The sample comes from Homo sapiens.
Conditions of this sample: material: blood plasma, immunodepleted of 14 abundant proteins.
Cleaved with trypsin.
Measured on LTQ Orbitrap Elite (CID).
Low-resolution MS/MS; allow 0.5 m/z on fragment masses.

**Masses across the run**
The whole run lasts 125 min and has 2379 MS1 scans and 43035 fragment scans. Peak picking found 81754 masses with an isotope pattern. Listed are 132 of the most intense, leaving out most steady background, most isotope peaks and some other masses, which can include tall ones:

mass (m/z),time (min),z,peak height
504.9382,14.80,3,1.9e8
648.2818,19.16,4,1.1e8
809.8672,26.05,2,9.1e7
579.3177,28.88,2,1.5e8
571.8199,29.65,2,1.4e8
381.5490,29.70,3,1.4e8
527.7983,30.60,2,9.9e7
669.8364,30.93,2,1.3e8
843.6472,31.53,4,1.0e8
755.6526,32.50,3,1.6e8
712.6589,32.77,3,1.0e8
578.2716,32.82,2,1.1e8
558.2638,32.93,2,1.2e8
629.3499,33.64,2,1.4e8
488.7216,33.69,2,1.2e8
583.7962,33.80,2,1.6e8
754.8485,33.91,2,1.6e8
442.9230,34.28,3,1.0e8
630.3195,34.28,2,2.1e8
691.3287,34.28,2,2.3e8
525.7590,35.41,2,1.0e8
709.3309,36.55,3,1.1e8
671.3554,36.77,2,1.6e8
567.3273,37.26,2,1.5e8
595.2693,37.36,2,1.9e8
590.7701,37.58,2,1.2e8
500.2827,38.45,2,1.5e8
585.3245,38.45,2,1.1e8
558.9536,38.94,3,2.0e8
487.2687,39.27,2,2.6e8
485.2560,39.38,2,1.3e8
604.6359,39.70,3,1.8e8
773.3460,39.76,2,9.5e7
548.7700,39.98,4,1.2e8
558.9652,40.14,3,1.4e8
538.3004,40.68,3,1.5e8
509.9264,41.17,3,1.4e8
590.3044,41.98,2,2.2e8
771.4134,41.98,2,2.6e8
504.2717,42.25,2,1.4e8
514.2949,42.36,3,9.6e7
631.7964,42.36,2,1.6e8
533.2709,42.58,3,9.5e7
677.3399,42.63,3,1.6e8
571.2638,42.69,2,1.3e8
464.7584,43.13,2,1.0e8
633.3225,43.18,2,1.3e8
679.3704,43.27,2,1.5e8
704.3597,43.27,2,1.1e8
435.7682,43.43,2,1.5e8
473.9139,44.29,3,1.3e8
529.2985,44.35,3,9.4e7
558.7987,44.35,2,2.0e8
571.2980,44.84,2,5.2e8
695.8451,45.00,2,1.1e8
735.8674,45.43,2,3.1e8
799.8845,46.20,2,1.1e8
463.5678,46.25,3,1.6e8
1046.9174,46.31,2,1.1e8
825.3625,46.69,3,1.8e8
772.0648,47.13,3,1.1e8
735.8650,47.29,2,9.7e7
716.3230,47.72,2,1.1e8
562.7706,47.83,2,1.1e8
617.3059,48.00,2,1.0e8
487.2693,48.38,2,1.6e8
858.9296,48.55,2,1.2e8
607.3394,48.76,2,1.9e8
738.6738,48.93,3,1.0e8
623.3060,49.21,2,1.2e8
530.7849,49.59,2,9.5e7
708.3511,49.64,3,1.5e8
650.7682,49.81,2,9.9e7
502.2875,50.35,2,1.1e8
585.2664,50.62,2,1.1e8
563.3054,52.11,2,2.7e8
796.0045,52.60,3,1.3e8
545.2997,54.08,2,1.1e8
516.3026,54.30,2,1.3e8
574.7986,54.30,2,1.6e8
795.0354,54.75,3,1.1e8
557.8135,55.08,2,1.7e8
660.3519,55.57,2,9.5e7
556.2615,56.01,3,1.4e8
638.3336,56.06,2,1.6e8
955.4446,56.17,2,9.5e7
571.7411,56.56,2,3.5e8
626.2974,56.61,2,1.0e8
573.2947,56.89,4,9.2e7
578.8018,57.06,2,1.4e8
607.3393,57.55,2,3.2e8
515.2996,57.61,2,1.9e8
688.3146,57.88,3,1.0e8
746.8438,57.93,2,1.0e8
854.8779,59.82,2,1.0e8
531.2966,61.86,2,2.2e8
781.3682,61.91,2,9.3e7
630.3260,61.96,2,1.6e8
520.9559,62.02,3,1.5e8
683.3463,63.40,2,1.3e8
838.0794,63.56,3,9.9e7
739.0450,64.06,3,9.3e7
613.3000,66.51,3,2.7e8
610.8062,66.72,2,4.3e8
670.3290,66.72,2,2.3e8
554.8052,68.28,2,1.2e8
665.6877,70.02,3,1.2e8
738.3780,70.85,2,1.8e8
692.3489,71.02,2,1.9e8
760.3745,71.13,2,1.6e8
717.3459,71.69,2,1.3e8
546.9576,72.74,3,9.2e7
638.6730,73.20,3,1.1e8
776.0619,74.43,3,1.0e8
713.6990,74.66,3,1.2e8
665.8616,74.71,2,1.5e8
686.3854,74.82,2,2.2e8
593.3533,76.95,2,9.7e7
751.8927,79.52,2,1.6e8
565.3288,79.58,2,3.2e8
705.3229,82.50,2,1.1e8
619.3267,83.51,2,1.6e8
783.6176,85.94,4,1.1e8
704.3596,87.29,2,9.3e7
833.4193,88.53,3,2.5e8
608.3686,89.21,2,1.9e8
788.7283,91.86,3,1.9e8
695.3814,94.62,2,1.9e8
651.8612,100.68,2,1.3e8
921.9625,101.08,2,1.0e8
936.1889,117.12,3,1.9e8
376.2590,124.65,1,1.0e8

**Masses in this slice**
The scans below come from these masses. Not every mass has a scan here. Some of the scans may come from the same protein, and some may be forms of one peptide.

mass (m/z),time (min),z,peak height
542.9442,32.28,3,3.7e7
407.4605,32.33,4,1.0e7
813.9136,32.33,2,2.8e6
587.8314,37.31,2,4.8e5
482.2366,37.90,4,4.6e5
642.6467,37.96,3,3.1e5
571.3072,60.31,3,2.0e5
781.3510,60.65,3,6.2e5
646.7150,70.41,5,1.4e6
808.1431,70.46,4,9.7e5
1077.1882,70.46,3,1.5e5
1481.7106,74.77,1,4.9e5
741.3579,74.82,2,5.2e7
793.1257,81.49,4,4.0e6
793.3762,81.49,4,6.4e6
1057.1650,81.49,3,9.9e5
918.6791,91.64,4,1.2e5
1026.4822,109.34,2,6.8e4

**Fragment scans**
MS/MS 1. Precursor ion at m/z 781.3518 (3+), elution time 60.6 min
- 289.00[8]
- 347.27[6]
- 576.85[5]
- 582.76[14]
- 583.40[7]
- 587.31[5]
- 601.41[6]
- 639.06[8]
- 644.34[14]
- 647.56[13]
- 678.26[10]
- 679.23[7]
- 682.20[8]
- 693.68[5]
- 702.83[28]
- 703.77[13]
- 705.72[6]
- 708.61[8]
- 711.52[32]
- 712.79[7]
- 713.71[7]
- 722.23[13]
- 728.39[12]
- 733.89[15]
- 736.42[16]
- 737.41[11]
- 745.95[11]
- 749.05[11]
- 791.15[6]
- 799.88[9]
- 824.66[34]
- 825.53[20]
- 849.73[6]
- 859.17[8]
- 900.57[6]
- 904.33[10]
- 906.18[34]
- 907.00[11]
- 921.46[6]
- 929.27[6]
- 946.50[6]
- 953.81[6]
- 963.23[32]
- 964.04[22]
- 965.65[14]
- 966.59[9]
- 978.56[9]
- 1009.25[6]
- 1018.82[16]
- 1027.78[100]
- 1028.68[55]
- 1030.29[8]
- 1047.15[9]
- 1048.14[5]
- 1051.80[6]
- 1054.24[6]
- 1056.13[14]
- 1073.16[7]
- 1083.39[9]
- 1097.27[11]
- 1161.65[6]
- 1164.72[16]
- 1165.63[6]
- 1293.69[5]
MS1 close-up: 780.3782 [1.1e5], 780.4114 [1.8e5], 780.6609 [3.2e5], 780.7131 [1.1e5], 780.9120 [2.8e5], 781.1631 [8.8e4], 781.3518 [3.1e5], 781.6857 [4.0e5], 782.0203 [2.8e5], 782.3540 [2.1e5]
Explained peaks: b2 = 289.00, y3 = 347.27, y10^2+ = 582.76, y11^2+ = 647.56, b5-NH3 = 678.26, y12^2+ = 711.52, y18^3+ = 728.39, y6 = 736.42, y14^2+ = 824.66, b7-NH3 = 904.33, y15^2+ = 906.18, b7 = 921.46, y16^2+ = 963.23, y8 = 978.56, y17^2+ = 1027.78, b17-H2O^2+ = 1047.15, b17^2+ = 1056.13, y10 = 1164.72, y10 M+1 = 1165.63, y11 = 1293.69
Putative peptide: C(cam)QENYLIQEGEEITC(cam)KDGR, probability 99%
From: Complement factor H (CFH, P08603)

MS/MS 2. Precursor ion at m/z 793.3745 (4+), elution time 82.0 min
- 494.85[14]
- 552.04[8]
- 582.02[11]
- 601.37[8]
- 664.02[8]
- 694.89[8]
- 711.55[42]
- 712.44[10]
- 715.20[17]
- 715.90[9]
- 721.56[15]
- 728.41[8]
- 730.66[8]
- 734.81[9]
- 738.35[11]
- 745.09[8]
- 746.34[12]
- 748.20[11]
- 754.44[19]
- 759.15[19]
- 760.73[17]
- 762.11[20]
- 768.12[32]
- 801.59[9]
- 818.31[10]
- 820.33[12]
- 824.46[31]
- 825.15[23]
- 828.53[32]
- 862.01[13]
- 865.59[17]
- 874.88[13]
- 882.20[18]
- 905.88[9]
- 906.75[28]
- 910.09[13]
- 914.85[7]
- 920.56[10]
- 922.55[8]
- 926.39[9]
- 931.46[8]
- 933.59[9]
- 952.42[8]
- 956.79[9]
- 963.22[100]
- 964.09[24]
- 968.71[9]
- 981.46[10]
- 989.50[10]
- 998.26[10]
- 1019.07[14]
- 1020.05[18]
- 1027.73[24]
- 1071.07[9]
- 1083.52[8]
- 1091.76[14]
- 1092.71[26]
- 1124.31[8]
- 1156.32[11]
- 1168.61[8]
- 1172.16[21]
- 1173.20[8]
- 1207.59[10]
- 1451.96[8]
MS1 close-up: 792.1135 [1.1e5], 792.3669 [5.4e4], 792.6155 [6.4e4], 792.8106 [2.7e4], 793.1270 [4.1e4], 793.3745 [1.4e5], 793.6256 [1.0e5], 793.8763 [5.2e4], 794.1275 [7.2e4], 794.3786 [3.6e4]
Explained peaks: b9^2+ = 494.85, y12^2+ = 711.55, b7 = 715.20, b13^2+ = 762.11, y13^2+ = 768.12, b14^2+ = 818.31, y14^2+ = 824.46, b8 = 828.53, b15^2+ = 874.88, y15^2+ = 905.88, y16^2+ = 963.22, y17^2+ = 1027.73, y18^2+ = 1091.76
Putative peptide: DGEKVSVLC(cam)QENYLIQEGEEITC(cam)KDGR isolated at M+1, probability 25%; DGEKVSVLC(cam)QENYLIQ(deam)EGEEITC(cam)KDGR, probability 5%; DGEKVSVLC(cam)QEN(deam)YLIQEGEEITC(cam)KDGR, probability 5%
From: Complement factor H (CFH, P08603), if the peptide is right

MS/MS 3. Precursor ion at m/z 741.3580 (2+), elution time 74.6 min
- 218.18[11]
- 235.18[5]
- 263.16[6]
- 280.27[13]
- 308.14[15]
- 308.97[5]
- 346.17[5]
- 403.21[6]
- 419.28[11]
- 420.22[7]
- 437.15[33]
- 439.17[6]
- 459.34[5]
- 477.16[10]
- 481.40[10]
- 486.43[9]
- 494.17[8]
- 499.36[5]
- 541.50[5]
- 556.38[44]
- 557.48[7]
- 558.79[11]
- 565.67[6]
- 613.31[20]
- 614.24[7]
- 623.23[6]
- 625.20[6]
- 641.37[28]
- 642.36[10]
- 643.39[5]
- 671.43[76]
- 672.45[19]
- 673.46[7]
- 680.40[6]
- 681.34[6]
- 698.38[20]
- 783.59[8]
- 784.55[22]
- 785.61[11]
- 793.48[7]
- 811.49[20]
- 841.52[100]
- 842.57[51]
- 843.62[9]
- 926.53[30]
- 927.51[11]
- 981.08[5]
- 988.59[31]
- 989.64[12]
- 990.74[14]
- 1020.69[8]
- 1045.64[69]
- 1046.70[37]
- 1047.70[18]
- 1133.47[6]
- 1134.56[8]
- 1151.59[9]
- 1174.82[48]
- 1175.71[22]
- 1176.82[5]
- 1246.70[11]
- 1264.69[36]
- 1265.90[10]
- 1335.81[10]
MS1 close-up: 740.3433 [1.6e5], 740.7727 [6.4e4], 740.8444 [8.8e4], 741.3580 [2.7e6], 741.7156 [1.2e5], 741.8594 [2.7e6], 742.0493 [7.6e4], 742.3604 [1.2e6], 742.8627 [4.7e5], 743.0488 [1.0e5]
Explained peaks: y2 = 218.18, a2 = 280.27, b2 = 308.14, b3-H2O = 419.28, b3 = 437.15, y5-H2O = 481.40, b4 = 494.17, y5 = 499.36, y6 = 556.38, y6 M+1 = 557.48, a5 = 613.31, b5-H2O = 623.23, b5 = 641.37, b5 M+1 = 642.36, y7 = 671.43, y7 M+1 = 672.45, b6-H2O = 680.40, b6-NH3 = 681.34, b6 = 698.38, y8 = 784.55, y8 M+1 = 785.61, b7-H2O = 793.48, b7 = 811.49, y9 = 841.52, y9 M+1 = 842.57, b8 = 926.53, b8 M+1 = 927.51, y10 = 988.59, y10 M+1 = 989.64, y11 = 1045.64, y11 M+1 = 1046.70, b11-H2O = 1133.47, b11 = 1151.59, y12 = 1174.82, y12 M+1 = 1175.71, b12-H2O = 1246.70, b12 = 1264.69, b13 = 1335.81
Putative peptide: C(cam)FEGFGIDGPAIAK, probability 99%
From: Complement factor H (CFH, P08603)

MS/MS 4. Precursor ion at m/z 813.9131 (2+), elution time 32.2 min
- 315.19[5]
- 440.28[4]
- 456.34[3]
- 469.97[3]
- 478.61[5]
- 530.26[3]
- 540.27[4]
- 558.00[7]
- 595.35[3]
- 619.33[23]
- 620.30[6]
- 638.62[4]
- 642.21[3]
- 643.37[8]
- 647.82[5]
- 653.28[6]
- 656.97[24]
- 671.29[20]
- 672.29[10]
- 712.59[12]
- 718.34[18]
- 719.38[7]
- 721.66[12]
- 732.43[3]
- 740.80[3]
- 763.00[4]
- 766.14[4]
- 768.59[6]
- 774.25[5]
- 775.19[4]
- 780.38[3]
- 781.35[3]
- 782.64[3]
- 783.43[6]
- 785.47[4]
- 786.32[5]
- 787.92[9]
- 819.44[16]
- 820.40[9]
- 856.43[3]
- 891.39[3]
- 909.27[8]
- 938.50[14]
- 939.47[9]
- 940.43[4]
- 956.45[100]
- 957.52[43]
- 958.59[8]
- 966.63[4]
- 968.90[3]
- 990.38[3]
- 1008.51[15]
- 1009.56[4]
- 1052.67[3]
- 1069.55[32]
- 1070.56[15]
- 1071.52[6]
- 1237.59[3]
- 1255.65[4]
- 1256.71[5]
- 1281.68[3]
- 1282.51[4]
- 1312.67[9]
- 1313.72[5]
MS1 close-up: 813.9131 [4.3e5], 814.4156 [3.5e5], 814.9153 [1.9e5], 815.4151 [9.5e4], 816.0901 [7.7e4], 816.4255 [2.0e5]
Explained peaks: b3 = 315.19, a5 = 530.26, b5-H2O = 540.27, y5 = 619.33, y5 M+1 = 620.30, a6 = 643.37, b6-H2O = 653.28, y11^2+ = 656.97, b6 = 671.29, b6 M+1 = 672.29, y12-H2O^2+ = 712.59, y6 = 718.34, y6 M+1 = 719.38, y12^2+ = 721.66, a7 = 780.38, y13^2+ = 785.47, y7 = 819.44, y7 M+1 = 820.40, b8-H2O = 891.39, y8-H2O = 938.50, y8 = 956.45, y8 M+1 = 957.52, b9 = 1008.51, b9 M+1 = 1009.56, y9 = 1069.55, y9 M+1 = 1070.56, y10-H2O = 1237.59, y10 = 1255.65, b11 = 1281.68, y11 = 1312.67, y11 M+1 = 1313.72
Putative peptide: GKEGWIHTVC(cam)INGR, probability 99%
From: Complement factor H (CFH, P08603)

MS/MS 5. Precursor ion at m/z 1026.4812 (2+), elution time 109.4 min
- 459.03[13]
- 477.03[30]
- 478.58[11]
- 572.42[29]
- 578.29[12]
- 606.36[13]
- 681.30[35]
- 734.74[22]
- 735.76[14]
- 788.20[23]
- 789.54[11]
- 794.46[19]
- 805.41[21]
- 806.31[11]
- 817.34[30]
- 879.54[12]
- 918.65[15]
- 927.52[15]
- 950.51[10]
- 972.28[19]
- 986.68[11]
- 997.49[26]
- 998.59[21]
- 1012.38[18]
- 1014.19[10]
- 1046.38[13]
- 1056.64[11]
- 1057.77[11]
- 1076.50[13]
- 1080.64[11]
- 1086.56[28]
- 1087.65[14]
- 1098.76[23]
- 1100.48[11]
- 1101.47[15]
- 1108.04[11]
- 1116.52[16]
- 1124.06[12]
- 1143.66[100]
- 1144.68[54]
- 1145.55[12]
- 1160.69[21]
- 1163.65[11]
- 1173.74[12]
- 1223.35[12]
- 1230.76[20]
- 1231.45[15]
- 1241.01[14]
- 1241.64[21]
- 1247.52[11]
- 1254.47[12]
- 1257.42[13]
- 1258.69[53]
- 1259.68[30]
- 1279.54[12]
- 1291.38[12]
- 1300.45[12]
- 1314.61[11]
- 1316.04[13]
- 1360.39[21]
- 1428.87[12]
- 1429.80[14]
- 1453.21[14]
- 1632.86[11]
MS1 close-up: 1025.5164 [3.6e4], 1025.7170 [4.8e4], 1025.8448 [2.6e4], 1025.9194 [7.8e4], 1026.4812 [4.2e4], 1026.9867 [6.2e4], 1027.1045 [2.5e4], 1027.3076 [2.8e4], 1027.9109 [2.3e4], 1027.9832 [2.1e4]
Explained peaks: b4-H2O = 459.03, b4 = 477.03, y11^2+ = 572.42, y5 = 606.36, b6 = 681.30, b7 = 794.46, y7 = 805.41, y7 M+1 = 806.31, y8 = 918.65, y10 = 1086.56, y10 M+1 = 1087.65, b11-H2O = 1116.52, y11 = 1143.66, y11 M+1 = 1144.68, y12-NH3 = 1241.64, b12 = 1247.52, y12 = 1258.69, y12 M+1 = 1259.68, y14 = 1428.87, y16 = 1632.86
Putative peptide: C(pyrocam)FEGFGIDGPAIAKC(cam)LGEK, probability 70%
From: Complement factor H (CFH, P08603), if the peptide is right

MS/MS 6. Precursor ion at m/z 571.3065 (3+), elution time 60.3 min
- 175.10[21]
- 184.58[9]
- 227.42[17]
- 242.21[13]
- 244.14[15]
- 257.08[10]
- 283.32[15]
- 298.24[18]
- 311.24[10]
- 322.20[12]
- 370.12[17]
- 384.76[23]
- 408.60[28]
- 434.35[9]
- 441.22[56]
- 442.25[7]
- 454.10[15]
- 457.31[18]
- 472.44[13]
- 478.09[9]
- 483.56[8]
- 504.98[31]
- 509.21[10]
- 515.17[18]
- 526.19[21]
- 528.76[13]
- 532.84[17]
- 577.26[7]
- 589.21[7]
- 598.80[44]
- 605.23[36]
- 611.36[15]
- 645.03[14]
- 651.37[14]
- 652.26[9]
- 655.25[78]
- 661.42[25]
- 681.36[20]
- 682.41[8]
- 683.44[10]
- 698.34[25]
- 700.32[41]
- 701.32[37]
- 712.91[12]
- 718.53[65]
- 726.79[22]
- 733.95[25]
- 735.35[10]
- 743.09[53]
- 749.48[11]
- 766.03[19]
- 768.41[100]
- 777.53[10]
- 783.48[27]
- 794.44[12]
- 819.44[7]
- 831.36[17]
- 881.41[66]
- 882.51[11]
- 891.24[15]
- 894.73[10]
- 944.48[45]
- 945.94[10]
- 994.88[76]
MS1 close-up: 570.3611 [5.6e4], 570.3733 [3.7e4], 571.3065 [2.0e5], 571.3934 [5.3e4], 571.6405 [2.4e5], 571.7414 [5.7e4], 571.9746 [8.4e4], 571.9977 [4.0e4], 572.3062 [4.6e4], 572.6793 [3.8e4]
Explained peaks: y2-H2O = 242.21, y9^3+ = 370.12, y6^2+ = 384.76, y7^2+ = 441.22, y4 = 526.19, a5 = 577.26, b5 = 605.23, y10^2+ = 611.36, y5 = 655.25, y12^2+ = 698.34, b6-H2O = 700.32, b12^2+ = 726.79, y6 = 768.41, b13^2+ = 783.48, b7 = 831.36, y7 = 881.41, y7 M+1 = 882.51, b8 = 944.48
Putative peptide: (fo)-C(cam)KSSNLIILEEHLK, probability 80%
From: Complement factor H (CFH, P08603), if the peptide is right

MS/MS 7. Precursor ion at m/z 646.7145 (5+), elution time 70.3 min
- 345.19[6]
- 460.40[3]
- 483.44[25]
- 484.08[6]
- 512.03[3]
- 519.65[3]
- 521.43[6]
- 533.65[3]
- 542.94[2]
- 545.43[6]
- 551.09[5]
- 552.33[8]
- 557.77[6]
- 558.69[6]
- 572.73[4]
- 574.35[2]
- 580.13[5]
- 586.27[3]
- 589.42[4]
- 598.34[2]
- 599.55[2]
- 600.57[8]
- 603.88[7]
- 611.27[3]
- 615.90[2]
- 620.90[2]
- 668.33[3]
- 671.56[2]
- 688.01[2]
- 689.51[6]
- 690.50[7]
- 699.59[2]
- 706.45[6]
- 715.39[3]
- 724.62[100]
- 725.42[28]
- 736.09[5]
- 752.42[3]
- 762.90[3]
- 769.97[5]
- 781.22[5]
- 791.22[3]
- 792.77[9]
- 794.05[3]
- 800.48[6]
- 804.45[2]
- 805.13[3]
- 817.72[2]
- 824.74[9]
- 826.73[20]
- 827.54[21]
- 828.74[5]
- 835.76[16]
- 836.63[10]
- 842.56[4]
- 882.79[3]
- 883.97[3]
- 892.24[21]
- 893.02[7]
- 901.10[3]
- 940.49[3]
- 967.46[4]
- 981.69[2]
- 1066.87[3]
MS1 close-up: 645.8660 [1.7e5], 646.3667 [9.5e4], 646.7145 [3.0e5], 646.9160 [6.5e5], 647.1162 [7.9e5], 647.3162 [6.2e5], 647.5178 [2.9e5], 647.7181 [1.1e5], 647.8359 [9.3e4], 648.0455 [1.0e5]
Explained peaks: b8^2+ = 483.44, y6 = 689.51, y13^2+ = 724.62, y15^2+ = 824.74, b14-H2O^2+ or b14-NH3^2+ = 826.73, b14^2+ = 835.76, b15^2+ = 892.24
Putative peptide: WSHPPSC(cam)IKTDC(cam)LSLPSFENAIPMGEKK, probability 90%
From: Complement factor H (CFH, P08603)

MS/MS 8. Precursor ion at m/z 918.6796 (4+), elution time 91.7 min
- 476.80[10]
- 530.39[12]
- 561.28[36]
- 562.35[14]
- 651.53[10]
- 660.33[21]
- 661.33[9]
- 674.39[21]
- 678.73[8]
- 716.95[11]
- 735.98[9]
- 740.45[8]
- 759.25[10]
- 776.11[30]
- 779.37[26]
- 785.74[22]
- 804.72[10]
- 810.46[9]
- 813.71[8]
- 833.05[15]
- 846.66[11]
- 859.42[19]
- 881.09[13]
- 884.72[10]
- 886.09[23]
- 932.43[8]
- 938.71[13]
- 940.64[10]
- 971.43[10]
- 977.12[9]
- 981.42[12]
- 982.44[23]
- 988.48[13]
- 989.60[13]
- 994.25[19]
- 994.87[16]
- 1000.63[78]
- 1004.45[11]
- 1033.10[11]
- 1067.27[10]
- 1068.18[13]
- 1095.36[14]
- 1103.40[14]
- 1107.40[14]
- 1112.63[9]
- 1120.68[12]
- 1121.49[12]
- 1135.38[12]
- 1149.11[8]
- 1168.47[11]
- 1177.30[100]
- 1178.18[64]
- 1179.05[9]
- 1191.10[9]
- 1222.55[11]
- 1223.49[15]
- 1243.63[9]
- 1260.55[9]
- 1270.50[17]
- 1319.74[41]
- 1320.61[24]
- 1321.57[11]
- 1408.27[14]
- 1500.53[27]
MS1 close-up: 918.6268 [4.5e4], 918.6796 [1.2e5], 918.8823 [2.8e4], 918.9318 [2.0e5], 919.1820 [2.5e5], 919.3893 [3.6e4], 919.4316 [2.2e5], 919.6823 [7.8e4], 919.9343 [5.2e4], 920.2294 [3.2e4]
Explained peaks: y5 = 561.28, y5 M+1 = 562.35, y6 = 674.39, y13^2+ = 716.95, b22^3+ = 846.66, y8 = 859.42, b24^3+ = 938.71, b16^2+ = 940.64, y9-NH3 = 971.43, b8 = 981.42, y9 = 988.48, b18-H2O^2+ = 1068.18, b19^2+ = 1120.68, y10 = 1135.38, b20^2+ = 1177.30, y11 = 1222.55, y12 = 1319.74, y12 M+1 = 1320.61
Putative peptide: C(pyrocam)LGEKWSHPPSC(cam)IKTDC(cam)LSLPSFENAIPMGEK, probability 35%
From: Complement factor H (CFH, P08603), if the peptide is right

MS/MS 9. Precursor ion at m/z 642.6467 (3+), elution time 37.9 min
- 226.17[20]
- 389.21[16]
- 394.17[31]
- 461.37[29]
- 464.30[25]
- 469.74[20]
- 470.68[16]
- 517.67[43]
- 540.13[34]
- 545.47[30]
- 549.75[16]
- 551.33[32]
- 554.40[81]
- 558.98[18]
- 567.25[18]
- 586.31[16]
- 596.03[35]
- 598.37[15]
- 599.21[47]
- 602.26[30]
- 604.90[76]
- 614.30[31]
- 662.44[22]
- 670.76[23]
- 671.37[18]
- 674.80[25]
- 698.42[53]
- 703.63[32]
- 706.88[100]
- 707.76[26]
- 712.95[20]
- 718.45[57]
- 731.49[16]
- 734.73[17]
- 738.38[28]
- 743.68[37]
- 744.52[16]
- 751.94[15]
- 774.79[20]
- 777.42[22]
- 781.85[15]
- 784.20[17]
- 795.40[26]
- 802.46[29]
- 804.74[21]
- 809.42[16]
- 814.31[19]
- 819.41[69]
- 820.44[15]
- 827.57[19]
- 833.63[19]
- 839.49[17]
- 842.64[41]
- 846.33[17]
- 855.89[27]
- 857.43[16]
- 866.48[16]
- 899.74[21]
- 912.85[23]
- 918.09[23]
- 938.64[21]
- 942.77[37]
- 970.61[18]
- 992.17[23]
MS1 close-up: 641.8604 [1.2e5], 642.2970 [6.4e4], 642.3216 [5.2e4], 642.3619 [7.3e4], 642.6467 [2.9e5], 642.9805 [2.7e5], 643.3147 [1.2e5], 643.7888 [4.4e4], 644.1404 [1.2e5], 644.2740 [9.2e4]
Compared with scan 4, the neutral mass is about 299.11 Da heavier. Shared peaks include that scan's y6 and y7. Shifted by that mass: scan 4's b3 to 614.30 (b5 here), b6 to 970.61 (b8 here).
Explained peaks: b9-H2O^2+ = 545.47, b9^2+ = 554.40, b10^2+ = 604.90, b5 = 614.30, b6 = 671.37, y6 = 718.45, b12^2+ = 734.73, y7-NH3 = 802.46, y14^2+ = 814.31, y7 = 819.41, y7 M+1 = 820.44, b7 = 857.43, b8 = 970.61
Putative peptide: C(pyrocam)RGKEGWIHTVC(cam)INGR, probability 60%
From: Complement factor H (CFH, P08603), if the peptide is right

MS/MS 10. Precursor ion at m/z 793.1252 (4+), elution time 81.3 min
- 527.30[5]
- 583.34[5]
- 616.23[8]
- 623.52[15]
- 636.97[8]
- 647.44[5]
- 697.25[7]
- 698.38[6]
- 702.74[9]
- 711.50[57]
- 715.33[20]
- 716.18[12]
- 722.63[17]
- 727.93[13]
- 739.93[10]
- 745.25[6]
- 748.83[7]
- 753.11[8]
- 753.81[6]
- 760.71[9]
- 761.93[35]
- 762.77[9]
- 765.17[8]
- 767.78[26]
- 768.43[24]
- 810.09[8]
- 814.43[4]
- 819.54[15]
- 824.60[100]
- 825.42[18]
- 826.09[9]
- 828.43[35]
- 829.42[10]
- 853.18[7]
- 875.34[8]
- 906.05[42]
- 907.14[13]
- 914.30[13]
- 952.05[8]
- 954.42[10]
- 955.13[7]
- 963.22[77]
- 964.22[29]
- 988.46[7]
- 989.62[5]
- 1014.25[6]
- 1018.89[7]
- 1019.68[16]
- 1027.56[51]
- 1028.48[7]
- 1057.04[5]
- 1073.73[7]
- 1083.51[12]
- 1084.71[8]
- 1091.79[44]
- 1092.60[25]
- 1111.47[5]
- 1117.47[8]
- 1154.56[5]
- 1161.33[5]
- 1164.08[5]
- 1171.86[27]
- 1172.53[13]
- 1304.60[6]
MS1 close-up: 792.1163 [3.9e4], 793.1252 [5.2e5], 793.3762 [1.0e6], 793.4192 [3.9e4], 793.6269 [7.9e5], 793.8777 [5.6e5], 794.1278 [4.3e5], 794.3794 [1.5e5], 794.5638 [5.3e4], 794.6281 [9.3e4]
Relative to scan 1, the neutral mass is about 827.44 Da heavier. Shared peaks include that scan's y11^2+, y12^2+, y14^2+, y15^2+, y16^2+ and y17^2+.
Explained peaks: b6 = 616.23, b11^2+ = 623.52, y11^2+ = 647.44, b7-H2O = 697.25, y12^2+ = 711.50, b7 = 715.33, b7 M+1 = 716.18, b13^2+ = 761.93, y13^2+ = 767.78, y14^2+ = 824.60, b8 = 828.43, b8 M+1 = 829.42, b15^2+ or y22-H2O^3+ = 875.34, y15^2+ = 906.05, y23^3+ = 914.30, y16^2+ = 963.22, b9 = 988.46, b9 M+1 = 989.62, y17^2+ = 1027.56, y18^2+ = 1091.79, b20^2+ = 1161.33, y19^2+ = 1171.86
Putative peptide: DGEKVSVLC(cam)QENYLIQEGEEITC(cam)KDGR, probability 99%
From: Complement factor H (CFH, P08603)

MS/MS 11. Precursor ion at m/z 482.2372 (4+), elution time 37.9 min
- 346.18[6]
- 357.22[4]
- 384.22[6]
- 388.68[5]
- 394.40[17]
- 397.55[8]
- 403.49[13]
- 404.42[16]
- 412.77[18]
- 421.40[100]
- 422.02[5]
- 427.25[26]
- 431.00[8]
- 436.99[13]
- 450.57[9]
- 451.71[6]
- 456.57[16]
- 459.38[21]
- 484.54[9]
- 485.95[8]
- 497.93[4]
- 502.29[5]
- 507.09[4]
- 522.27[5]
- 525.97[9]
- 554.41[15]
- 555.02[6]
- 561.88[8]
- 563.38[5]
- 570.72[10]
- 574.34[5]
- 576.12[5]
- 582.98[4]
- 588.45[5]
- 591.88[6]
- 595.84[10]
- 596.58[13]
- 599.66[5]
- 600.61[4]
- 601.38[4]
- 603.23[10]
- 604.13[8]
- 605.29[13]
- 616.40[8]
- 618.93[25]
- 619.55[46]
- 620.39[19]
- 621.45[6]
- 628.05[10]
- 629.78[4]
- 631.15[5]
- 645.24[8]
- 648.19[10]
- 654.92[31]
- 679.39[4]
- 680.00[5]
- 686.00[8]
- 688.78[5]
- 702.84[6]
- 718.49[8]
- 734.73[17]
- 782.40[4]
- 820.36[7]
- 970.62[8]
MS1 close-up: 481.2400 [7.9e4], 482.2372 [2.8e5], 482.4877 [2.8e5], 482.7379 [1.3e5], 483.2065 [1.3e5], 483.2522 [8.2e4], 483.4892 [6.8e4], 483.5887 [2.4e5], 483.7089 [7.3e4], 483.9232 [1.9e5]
Explained peaks: no ion series assigned
Putative peptide: unassigned

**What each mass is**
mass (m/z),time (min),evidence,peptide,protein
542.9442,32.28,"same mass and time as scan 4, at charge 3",GKEGWIHTVC(cam)INGR,CFH
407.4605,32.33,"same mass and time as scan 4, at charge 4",GKEGWIHTVC(cam)INGR,CFH
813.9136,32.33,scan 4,GKEGWIHTVC(cam)INGR,CFH
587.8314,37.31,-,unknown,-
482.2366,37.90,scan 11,unknown,-
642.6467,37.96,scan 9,C(pyrocam)RGKEGWIHTVC(cam)INGR (uncertain),"CFH, if the peptide is right"
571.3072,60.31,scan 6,(fo)-C(cam)KSSNLIILEEHLK (uncertain),"CFH, if the peptide is right"
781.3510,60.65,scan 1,C(cam)QENYLIQEGEEITC(cam)KDGR,CFH
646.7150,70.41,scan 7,WSHPPSC(cam)IKTDC(cam)LSLPSFENAIPMGEKK,CFH
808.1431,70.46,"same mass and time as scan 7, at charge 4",WSHPPSC(cam)IKTDC(cam)LSLPSFENAIPMGEKK,CFH
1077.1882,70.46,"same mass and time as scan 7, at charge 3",WSHPPSC(cam)IKTDC(cam)LSLPSFENAIPMGEKK,CFH
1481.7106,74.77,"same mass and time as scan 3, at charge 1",C(cam)FEGFGIDGPAIAK,CFH
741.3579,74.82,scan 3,C(cam)FEGFGIDGPAIAK,CFH
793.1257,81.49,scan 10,DGEKVSVLC(cam)QENYLIQEGEEITC(cam)KDGR,CFH
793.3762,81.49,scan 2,DGEKVSVLC(cam)QENYLIQEGEEITC(cam)KDGR isolated at M+1 (only a guess),"CFH, if the peptide is right"
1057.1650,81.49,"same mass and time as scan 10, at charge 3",DGEKVSVLC(cam)QENYLIQEGEEITC(cam)KDGR,CFH
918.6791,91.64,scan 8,C(pyrocam)LGEKWSHPPSC(cam)IKTDC(cam)LSLPSFENAIPMGEK (only a guess),"CFH, if the peptide is right"
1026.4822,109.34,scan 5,C(pyrocam)FEGFGIDGPAIAKC(cam)LGEK (uncertain),"CFH, if the peptide is right"

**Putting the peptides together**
- Scans 1, 3, 4, 7 and 10: 5 peptides of Complement factor H (CFH, P08603). These scans cover residues 783-796, 831-857, 959-972 and 978-1005 of its 1231 residues. Scans 2, 5, 6, 8 and 9 may belong here too.